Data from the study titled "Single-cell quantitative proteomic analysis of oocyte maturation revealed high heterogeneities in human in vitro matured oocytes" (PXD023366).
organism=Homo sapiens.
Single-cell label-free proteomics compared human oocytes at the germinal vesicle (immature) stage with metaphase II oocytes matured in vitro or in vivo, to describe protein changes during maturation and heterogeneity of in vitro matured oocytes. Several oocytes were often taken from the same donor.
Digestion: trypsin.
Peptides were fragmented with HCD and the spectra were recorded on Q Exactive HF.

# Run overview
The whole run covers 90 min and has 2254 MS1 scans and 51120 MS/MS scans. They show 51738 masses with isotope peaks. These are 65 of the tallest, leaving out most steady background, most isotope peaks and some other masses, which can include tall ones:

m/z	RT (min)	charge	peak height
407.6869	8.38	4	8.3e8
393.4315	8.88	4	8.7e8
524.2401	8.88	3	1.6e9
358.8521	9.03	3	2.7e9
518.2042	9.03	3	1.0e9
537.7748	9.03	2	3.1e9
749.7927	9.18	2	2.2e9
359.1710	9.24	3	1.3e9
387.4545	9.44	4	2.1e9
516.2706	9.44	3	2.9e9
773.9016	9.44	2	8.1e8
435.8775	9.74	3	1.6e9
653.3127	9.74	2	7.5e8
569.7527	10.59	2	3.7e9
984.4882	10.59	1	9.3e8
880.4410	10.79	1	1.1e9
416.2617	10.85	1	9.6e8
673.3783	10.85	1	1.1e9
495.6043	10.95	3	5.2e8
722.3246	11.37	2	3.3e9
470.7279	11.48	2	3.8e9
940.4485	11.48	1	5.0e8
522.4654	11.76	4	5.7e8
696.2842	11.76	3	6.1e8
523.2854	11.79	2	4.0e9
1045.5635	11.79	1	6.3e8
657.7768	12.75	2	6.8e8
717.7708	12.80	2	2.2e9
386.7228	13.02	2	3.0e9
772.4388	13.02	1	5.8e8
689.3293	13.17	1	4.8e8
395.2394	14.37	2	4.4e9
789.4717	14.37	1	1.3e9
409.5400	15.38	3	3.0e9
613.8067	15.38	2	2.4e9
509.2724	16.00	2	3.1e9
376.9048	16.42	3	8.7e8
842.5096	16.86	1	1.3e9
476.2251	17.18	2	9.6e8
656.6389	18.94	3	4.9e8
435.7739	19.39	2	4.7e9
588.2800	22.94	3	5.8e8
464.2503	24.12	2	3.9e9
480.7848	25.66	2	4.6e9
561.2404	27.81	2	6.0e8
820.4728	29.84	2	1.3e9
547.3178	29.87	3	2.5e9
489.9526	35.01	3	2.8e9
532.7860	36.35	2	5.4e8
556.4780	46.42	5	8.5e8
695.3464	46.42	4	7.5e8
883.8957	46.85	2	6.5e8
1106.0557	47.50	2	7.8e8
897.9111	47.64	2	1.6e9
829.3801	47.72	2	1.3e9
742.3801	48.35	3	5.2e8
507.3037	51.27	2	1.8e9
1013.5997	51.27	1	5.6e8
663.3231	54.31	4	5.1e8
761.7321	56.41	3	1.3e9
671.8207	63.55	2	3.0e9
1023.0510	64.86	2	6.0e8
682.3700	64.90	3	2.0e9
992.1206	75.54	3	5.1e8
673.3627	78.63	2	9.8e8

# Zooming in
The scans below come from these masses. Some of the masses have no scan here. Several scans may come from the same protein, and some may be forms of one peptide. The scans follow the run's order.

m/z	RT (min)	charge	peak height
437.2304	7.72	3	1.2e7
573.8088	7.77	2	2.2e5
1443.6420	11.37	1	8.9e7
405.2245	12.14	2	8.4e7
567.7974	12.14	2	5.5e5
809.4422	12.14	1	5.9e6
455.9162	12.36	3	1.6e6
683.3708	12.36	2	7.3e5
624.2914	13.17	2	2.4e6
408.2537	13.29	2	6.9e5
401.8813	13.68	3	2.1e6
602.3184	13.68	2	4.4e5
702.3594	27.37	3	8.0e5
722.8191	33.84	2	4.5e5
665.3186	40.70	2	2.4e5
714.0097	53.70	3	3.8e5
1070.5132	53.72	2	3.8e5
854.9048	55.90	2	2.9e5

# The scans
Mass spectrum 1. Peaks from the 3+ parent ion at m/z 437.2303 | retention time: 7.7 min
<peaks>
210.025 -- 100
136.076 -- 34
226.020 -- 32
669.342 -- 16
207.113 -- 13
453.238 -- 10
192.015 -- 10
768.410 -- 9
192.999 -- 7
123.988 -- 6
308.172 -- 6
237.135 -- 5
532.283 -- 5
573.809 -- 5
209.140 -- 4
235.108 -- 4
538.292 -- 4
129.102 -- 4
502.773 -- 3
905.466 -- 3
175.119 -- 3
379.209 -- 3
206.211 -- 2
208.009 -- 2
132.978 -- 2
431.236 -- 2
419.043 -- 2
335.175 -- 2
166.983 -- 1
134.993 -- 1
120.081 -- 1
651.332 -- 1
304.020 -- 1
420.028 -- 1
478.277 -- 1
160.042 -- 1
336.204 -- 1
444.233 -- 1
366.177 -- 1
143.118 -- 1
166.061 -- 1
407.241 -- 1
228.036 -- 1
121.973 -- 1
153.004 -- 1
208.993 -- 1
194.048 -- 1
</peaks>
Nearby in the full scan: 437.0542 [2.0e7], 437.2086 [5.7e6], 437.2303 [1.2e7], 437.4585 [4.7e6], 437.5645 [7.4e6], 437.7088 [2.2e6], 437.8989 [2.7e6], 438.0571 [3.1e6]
Best candidate: YAAVHVHTNAAR [99%]
From: Protein phosphatase 1F (PPM1F, P49593)
Peak assignments: Imm-Y = 136.076 | y1 = 175.119 | a2 = 207.113 | b2 = 235.108 | internal AVH = 308.172 | y6^2 = 335.175 | internal VHV = 336.204 | internal AAVH = 379.209 | internal AVHV = 407.241 | y4 = 431.236 | y8-18^2 = 444.233 | y8^2 = 453.238 | y9^2 = 502.773 | y5 = 532.283 | y10^2 = 538.292 | y11^2 = 573.809 | y6-18 = 651.332 | y6 = 669.342 | y7 = 768.410 | y8 = 905.466

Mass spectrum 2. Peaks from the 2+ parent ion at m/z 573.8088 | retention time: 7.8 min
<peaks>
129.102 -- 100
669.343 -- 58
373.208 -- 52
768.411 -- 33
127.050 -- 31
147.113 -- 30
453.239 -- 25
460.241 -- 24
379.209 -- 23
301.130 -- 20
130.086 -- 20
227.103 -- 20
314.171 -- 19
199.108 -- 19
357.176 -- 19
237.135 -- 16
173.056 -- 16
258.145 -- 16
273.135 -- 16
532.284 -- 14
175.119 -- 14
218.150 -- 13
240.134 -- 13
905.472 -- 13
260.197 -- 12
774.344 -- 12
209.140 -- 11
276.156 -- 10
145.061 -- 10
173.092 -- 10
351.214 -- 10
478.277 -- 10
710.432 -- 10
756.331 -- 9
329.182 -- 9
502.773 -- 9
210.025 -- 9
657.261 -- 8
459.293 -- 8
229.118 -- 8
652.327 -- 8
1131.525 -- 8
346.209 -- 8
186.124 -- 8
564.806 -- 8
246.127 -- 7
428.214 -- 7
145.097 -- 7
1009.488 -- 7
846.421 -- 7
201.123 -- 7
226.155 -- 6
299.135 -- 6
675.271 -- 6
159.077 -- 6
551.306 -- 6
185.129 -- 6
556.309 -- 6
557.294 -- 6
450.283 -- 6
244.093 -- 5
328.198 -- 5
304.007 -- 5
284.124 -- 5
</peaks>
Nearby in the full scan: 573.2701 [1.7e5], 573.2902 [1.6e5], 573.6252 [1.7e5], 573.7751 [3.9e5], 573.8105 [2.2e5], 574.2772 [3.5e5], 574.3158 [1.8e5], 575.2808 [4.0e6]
Relative to scan 1, this peptide measures about 163.07 Da lighter. The peaks in common include scan 1's y1, y5, y6, y7, y8, y8^2 and y9^2.
Best candidate: AAVHVHTNAAR [99%]
From: Protein phosphatase 1F (PPM1F, P49593)
Peak assignments: y1 = 175.119 | a4 = 351.214 | b4 = 379.209 | a5 = 450.283 | y8^2 = 453.239 | b5 = 478.277 | y9^2 = 502.773 | y5 = 532.284 | p-18^2 = 564.806 | y6 = 669.343 | y7 = 768.411 | y8 = 905.472

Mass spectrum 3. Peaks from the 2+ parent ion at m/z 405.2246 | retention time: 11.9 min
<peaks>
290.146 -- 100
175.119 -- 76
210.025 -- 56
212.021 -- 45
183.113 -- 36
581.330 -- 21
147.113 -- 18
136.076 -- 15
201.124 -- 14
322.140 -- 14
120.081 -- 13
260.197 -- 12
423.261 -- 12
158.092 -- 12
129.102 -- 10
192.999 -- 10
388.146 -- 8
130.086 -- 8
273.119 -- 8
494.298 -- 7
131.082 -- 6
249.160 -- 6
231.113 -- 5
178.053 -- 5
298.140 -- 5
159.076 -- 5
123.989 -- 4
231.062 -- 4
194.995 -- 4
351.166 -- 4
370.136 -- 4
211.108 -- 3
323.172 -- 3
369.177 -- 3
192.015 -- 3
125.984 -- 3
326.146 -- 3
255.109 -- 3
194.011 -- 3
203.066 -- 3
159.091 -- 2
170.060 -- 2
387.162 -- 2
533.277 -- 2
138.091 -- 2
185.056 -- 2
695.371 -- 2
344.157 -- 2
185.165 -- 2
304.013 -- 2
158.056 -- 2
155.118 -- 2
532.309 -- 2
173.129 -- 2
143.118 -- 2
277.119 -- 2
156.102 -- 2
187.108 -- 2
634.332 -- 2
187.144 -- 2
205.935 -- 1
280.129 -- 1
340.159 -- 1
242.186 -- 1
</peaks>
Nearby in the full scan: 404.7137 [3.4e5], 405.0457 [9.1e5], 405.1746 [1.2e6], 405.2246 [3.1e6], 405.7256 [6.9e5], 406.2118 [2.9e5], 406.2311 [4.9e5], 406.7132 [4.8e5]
Best candidate: EVSAYIK [99%]
From: Elongation factor 1-alpha 2 (EEF1A2, Q05639)
Peak assignments: y1-18 = 129.102 | y1-17 = 130.086 | Imm-Y = 136.076 | y1 = 147.113 | a2 = 201.124 | b2-18 = 211.108 | y2-18 = 242.186 | y2 = 260.197 | b3-18 = 298.140 | b4-18 = 369.177 | y3 = 423.261 | y4 = 494.298 | y5 = 581.330

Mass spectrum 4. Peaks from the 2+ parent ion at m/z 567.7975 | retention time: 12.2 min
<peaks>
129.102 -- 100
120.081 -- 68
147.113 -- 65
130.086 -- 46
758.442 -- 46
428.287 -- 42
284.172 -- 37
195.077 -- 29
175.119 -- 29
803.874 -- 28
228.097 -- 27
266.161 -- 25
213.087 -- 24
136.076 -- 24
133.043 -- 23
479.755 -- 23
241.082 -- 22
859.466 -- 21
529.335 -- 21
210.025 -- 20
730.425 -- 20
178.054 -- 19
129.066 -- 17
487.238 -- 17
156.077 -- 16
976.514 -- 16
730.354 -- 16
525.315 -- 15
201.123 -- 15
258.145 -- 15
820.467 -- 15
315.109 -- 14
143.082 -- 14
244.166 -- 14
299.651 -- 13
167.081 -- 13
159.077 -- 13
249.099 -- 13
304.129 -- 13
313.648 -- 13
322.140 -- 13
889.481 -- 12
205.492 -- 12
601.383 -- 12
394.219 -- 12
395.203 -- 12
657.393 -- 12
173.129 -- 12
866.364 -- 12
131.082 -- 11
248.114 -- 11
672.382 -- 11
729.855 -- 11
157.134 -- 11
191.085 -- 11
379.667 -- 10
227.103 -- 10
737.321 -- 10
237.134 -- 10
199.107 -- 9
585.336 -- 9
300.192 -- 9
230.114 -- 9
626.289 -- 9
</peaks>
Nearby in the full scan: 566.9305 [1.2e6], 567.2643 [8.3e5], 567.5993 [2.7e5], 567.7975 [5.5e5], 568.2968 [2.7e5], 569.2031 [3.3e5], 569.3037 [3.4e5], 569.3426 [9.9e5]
Best candidate: ASSMTQTPALK [99%]
From: Phospholipase DDHD1 (DDHD1, Q8NEL9)
Peak assignments: y1-18 = 129.102 | y1-17 = 130.086 | a2 = 131.082 | y1 = 147.113 | b2 = 159.077 | b3-18 = 228.097 | y4 = 428.287 | y9-18^2 = 479.755 | y5 = 529.335 | y6 = 657.393 | y7 = 758.442 | y8 = 889.481 | y9 = 976.514

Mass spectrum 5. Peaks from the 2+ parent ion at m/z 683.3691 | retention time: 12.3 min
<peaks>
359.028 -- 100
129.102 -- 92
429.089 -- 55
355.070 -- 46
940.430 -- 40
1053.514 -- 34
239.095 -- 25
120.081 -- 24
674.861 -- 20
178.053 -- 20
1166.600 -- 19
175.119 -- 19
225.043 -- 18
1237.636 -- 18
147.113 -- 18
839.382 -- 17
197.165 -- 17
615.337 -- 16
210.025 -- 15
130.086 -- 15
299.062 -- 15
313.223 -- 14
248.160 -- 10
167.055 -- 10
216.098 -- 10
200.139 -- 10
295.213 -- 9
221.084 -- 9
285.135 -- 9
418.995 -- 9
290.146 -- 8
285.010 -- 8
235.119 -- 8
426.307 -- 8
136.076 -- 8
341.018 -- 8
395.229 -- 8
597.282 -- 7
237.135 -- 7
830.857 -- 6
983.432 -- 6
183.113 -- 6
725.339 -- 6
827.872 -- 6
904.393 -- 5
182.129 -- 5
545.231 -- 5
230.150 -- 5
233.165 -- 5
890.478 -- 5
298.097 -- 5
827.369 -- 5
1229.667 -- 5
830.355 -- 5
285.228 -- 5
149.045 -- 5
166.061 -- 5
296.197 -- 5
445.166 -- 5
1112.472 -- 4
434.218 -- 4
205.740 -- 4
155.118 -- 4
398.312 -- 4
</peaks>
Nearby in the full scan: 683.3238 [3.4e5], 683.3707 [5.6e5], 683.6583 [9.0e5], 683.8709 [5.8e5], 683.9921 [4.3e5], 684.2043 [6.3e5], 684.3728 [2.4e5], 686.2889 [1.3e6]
Best candidate: KAILTNQYMQR [99%]
From: Polyadenylate-binding protein 1-like (PABPC1L, Q4VXU2)
Peak assignments: Imm-Y = 136.076 | y1 = 175.119 | b2-18 = 182.129 | b2-17 = 183.113 | b2 = 200.139 | a3 = 285.228 | b3-18 = 295.213 | b3-17 = 296.197 | b3 = 313.223 | a4 = 398.312 | b4 = 426.307 | y3 = 434.218 | y4 = 597.282 | p-17^2 = 674.861 | y5 = 725.339 | y6 = 839.382 | y7 = 940.430 | y8 = 1053.514 | y9 = 1166.600 | y10 = 1237.636

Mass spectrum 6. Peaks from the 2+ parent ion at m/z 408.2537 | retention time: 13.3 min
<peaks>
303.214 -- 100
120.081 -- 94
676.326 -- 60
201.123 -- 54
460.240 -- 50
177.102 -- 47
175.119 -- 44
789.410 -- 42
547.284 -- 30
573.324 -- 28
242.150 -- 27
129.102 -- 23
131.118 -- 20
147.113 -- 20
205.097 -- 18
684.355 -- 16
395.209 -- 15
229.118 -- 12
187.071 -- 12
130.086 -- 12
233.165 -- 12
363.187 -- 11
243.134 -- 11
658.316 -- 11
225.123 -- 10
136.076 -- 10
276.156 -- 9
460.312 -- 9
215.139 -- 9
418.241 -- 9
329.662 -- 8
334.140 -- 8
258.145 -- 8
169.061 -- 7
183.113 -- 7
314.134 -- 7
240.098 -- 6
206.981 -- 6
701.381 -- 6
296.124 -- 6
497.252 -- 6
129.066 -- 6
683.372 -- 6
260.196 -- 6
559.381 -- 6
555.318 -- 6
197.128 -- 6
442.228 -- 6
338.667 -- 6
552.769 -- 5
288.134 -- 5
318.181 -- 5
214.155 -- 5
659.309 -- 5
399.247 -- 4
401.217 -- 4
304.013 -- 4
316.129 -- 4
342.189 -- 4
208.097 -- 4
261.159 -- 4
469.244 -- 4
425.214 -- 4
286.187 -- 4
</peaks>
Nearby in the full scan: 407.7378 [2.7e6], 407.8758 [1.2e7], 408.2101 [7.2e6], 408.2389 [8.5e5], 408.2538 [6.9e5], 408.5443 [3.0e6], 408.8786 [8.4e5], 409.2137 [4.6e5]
Best candidate: QQVSLLK [85%] or QLVSQLK [5%]
More than one sequence is compatible with the scan.
From: Aminoacyl tRNA synthase complex-interacting multifunctional protein 1 (AIMP1, Q12904)
Peak assignments for the leading candidate: y1-18 = 129.102 | y1-17 = 130.086 | y1 = 147.113 | b2-17 = 240.098 | y2 = 260.196 | p-18^2 = 399.247 | b4-18 = 425.214 | y4 = 460.312 | y5 = 559.381

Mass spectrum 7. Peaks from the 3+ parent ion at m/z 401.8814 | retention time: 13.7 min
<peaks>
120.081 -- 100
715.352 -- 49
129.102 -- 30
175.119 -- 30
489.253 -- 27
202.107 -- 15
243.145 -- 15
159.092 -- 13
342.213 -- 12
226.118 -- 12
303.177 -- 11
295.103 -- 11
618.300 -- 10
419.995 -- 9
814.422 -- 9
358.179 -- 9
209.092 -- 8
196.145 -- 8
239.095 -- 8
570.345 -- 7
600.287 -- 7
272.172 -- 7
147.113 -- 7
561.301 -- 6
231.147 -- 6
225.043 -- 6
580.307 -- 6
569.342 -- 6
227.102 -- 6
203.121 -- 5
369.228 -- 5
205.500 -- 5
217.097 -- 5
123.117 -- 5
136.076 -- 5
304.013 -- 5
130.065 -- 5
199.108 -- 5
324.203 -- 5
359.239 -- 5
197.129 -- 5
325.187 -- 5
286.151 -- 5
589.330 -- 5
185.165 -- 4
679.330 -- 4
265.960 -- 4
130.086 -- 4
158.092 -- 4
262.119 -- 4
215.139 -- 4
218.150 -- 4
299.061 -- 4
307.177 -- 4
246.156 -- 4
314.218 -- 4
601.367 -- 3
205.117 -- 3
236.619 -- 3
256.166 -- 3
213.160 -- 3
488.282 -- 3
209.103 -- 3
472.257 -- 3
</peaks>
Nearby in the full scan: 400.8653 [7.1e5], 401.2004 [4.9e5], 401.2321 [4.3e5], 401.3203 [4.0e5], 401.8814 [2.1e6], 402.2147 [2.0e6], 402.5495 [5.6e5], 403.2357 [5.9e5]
Best candidate: FNKVPEWQR [99%]
From: DnaJ homolog subfamily C member 13 (DNAJC13, O75165)
Peak assignments: Imm-F = 120.081 | y1-17 = 158.092 | Imm-W = 159.092 | y1 = 175.119 | internal VP = 197.129 | internal PE-28 = 199.108 | internal PE-18 = 209.092 | internal PE = 227.102 | y3-17^2 = 236.619 | internal NK = 243.145 | b2 = 262.119 | y2-17 = 286.151 | y2 = 303.177 | internal NKV = 342.213 | y5^2 = 358.179 | b4-17 = 472.257 | y3 = 489.253 | y4-18 = 600.287 | y4 = 618.300 | y5 = 715.352 | y6 = 814.422

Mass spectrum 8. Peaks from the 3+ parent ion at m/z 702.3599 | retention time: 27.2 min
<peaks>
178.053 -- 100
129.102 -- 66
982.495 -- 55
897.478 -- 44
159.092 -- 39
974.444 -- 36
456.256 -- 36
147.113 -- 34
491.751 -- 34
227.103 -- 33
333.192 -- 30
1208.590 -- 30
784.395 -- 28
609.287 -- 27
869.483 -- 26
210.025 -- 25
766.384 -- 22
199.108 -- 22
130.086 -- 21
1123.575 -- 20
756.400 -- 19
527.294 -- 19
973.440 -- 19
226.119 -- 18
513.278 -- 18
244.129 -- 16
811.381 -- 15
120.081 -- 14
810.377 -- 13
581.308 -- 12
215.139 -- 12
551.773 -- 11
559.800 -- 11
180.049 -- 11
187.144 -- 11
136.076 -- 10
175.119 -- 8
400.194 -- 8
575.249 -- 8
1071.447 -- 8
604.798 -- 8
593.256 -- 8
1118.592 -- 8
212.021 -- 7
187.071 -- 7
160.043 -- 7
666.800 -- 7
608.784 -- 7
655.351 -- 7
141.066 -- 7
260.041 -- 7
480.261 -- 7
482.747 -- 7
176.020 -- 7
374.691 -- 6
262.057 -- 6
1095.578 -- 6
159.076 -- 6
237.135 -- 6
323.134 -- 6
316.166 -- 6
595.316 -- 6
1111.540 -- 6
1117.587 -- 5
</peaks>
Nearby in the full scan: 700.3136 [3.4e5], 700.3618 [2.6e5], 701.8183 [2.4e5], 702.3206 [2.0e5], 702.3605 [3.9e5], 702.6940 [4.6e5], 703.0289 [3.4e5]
Best candidate: RQDLPSSLPEPETQAPPRS [99%]
From: Protein phosphatase 1F (PPM1F, P49593)
Peak assignments: b3 = 400.194 | y4 = 456.256 | y9-18^2 = 482.747 | y9^2 = 491.751 | b4 = 513.278 | y5 = 527.294 | y11^2 = 604.798 | y6 = 655.351 | y7 = 756.400 | b7-18 = 766.384 | b7 = 784.395 | a8 = 869.483 | b8 = 897.478 | y9 = 982.495 | a10 = 1095.578 | y10 = 1111.540 | b10 = 1123.575 | y11 = 1208.590

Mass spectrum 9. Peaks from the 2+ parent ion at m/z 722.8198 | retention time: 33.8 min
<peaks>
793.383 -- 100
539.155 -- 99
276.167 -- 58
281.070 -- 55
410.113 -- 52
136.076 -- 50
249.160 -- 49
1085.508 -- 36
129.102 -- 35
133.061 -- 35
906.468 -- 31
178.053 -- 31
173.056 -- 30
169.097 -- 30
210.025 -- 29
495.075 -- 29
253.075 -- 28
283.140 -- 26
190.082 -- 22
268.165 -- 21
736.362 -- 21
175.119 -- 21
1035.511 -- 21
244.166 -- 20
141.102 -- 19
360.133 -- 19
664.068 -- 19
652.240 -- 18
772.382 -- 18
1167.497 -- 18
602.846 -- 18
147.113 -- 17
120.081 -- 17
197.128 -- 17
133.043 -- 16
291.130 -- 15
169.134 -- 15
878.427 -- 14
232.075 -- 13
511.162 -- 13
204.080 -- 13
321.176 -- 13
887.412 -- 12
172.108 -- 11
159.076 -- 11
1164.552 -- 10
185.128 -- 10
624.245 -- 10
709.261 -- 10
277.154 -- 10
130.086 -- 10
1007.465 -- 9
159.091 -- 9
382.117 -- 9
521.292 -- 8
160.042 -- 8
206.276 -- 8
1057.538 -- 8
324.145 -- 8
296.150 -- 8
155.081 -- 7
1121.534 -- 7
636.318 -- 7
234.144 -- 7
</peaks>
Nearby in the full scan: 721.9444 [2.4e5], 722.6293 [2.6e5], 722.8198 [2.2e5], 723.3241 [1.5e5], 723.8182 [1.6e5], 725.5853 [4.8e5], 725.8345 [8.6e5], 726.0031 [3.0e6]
Best candidate: C[+39.9949]HEEIGPFTDTR [40%]
From: DnaJ homolog subfamily C member 13 (DNAJC13, O75165), if the peptide is right
Peak assignments: Imm-F = 120.081 | y1 = 175.119 | a2 = 253.075 | internal IGP = 268.165 | y2 = 276.167 | b2 = 281.070 | a3 = 382.117 | b3 = 410.113 | a4 = 511.162 | b4 = 539.155 | a5 = 624.245 | b5 = 652.240 | b6 = 709.261 | y6 = 736.362 | y7 = 793.383 | y8 = 906.468 | y9 = 1035.511 | y10 = 1164.552

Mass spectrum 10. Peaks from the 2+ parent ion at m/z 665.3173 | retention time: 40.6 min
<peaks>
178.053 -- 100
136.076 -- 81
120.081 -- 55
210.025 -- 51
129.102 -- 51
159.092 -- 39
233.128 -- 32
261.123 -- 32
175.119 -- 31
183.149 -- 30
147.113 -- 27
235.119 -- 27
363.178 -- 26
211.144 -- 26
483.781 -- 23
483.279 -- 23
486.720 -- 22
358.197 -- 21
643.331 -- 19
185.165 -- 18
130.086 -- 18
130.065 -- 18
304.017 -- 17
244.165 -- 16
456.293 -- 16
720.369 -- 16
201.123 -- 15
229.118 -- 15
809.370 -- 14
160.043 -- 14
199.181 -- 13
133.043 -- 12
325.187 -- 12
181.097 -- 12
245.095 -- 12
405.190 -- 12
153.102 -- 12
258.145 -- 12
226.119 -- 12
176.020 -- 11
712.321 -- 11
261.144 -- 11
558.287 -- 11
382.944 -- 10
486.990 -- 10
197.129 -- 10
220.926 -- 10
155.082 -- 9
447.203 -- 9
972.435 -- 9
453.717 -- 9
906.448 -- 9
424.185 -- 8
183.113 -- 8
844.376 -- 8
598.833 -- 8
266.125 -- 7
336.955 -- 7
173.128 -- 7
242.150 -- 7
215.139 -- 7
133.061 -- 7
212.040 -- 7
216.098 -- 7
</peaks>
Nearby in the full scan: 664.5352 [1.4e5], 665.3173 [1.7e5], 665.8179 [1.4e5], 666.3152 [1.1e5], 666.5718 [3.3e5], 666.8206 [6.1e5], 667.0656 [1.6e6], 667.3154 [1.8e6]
Best candidate: YPYWPHQPIE [75%]
From: ATP synthase peripheral stalk subunit d, mitochondrial (ATP5PD, O75947), if the peptide is right
Peak assignments: Imm-Y = 136.076 | Imm-W = 159.092 | a2 = 233.128 | b2 = 261.123 | y2 = 261.144 | y3 = 358.197 | internal PHQ = 363.178 | b3 = 424.185 | internal PYW = 447.203 | b7^2 = 486.720 | y6 = 720.369 | internal PYWPHQ = 809.370 | b6 = 844.376 | y7 = 906.448 | b7 = 972.435

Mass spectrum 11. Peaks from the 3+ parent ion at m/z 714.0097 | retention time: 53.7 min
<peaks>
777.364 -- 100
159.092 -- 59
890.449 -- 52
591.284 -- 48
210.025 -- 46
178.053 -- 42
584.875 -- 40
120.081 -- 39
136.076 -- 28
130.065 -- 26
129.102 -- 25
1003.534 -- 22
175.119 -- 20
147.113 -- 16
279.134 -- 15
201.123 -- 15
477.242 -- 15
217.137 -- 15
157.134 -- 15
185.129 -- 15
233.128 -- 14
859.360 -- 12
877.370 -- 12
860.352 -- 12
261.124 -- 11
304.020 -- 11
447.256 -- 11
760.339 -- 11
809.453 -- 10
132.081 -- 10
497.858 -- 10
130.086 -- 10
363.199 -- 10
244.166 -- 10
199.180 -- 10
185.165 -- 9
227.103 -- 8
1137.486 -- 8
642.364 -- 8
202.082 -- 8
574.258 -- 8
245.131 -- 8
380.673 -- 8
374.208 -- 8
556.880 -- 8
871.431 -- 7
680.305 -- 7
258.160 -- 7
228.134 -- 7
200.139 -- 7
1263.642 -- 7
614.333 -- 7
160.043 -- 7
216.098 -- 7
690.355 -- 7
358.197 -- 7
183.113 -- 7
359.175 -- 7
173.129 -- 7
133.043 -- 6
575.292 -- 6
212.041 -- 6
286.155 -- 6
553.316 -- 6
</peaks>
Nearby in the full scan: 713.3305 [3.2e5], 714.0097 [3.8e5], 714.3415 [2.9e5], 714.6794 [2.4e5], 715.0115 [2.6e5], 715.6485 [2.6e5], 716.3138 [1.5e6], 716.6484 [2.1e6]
Best candidate: MLNSNTESPYLIWNNSTR [99%]
From: DnaJ homolog subfamily C member 13 (DNAJC13, O75165)
Peak assignments: Imm-Y = 136.076 | Imm-W = 159.092 | y1 = 175.119 | internal LN-28 = 200.139 | internal NS = 202.082 | internal NT = 216.098 | a2 = 217.137 | internal LN = 228.134 | internal PY-28 = 233.128 | b2 = 245.131 | internal PY = 261.124 | b3 = 359.175 | y3 = 363.199 | internal PYL = 374.208 | y6-17^2 = 380.673 | y4 = 477.242 | y5-17 = 574.258 | y9-17^2 = 575.292 | y5 = 591.284 | y6-17 = 760.339 | y6 = 777.364 | b8-18 = 859.360 | b8-17 = 860.352 | b8 = 877.370 | y7 = 890.449 | y8 = 1003.534 | b10 = 1137.486 | y10 = 1263.642

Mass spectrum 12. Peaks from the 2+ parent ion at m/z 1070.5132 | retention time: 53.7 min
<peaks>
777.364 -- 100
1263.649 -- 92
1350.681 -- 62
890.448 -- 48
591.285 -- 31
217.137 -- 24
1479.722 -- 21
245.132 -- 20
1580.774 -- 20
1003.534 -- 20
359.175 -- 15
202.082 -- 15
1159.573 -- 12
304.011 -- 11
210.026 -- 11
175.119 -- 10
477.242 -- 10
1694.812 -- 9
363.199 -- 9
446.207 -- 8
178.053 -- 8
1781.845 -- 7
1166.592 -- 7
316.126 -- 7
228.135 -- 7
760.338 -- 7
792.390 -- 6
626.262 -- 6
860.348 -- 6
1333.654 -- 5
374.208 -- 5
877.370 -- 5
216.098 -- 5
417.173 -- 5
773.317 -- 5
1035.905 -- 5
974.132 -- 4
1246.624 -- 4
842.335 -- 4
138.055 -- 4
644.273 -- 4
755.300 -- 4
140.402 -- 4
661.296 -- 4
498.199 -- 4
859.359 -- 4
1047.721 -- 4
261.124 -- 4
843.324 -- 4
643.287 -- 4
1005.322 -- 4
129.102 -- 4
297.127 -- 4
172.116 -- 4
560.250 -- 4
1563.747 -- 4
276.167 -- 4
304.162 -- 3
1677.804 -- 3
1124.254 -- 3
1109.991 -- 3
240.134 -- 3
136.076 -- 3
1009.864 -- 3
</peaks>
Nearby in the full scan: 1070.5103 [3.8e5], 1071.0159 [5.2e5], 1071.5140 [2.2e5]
The same neutral mass as scan 11, in a different charge state and at about the same time. The peaks in common include that scan's y1, y3, y4, y5, y6, y7, y8 and y10.
Best candidate: MLNSNTESPYLIWNNSTR [99%]
From: DnaJ homolog subfamily C member 13 (DNAJC13, O75165)
Peak assignments: Imm-Y = 136.076 | y1 = 175.119 | internal NS = 202.082 | internal NT = 216.098 | a2 = 217.137 | internal LN = 228.135 | b2 = 245.132 | internal PY = 261.124 | y2 = 276.167 | internal NSN = 316.126 | b3 = 359.175 | y3 = 363.199 | internal PYL = 374.208 | internal NSNT = 417.173 | b4 = 446.207 | y4 = 477.242 | b5 = 560.250 | y5 = 591.285 | b6-18 = 643.287 | b6-17 = 644.273 | b6 = 661.296 | y6-17 = 760.338 | b7-17 = 773.317 | y6 = 777.364 | b8-18 = 859.359 | b8-17 = 860.348 | b8 = 877.370 | y7 = 890.448 | y8 = 1003.534 | y9 = 1166.592 | y10-17 = 1246.624 | y10 = 1263.649 | y11-17 = 1333.654 | y11 = 1350.681 | y12 = 1479.722 | y13-17 = 1563.747 | y13 = 1580.774 | y14 = 1694.812 | y15 = 1781.845

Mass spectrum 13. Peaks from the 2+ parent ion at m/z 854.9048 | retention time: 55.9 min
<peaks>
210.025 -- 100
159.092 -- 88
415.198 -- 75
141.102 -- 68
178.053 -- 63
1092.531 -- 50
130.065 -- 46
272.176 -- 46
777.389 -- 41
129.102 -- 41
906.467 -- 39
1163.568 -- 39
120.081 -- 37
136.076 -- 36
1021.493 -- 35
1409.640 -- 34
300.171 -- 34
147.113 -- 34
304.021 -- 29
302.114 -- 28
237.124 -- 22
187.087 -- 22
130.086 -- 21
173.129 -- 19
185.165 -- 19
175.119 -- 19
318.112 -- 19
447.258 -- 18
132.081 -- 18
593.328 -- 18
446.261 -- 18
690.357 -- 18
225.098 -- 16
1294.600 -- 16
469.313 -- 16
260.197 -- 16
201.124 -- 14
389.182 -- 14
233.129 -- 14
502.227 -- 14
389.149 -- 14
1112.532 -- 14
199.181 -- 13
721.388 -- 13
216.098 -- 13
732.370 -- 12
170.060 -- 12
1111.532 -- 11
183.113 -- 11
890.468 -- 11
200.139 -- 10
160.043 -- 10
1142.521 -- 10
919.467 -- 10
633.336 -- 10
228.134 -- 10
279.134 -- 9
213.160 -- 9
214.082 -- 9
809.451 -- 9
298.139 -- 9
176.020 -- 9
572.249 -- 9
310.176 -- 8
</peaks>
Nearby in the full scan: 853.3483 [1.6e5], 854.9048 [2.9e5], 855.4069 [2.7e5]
Best candidate: LWDMAADGQQFGEIK [99%]
From: F-box/WD repeat-containing protein 9 (FBXW9, Q5XUX1)
Peak assignments: Imm-F = 120.081 | y1-18 = 129.102 | y1-17 = 130.086 | y1 = 147.113 | Imm-W = 159.092 | y2 = 260.197 | a2 = 272.176 | b2 = 300.171 | internal DMA = 318.112 | internal DMAA = 389.149 | b3 = 415.198 | y4 = 446.261 | y5 = 593.328 | y6 = 721.388 | y8 = 906.467 | y9 = 1021.493 | y10 = 1092.531 | y11 = 1163.568 | y12 = 1294.600 | y13 = 1409.640

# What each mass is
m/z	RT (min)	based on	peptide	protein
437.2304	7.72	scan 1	YAAVHVHTNAAR	PPM1F
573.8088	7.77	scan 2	AAVHVHTNAAR	PPM1F
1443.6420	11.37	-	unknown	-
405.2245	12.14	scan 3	EVSAYIK	EEF1A2
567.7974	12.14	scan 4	ASSMTQTPALK	DDHD1
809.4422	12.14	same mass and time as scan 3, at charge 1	EVSAYIK	EEF1A2
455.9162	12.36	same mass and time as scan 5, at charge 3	KAILTNQYMQR	PABPC1L
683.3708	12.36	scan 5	KAILTNQYMQR	PABPC1L
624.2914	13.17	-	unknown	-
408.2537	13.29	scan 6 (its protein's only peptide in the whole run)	QQVSLLK	AIMP1 (rests on one peptide)
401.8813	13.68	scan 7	FNKVPEWQR	DNAJC13
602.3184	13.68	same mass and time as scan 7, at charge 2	FNKVPEWQR	DNAJC13
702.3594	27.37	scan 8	RQDLPSSLPEPETQAPPRS	PPM1F
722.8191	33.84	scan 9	C[+39.9949]HEEIGPFTDTR (only a guess)	DNAJC13, if the peptide is right
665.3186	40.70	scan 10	YPYWPHQPIE (uncertain)	ATP5PD, if the peptide is right
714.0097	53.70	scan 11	MLNSNTESPYLIWNNSTR	DNAJC13
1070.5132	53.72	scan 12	MLNSNTESPYLIWNNSTR	DNAJC13
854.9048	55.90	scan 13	LWDMAADGQQFGEIK	FBXW9

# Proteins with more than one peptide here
- Scans 1, 2 and 8: 3 peptides of Protein phosphatase 1F (PPM1F, P49593). These scans cover residues 208-219 and 436-454 of its 454 residues.
- Scans 7, 11 and 12: 2 peptides of DnaJ homolog subfamily C member 13 (DNAJC13, O75165). These scans cover residues 694-702 and 1632-1649 of its 2243 residues. Scan 9 may belong here too.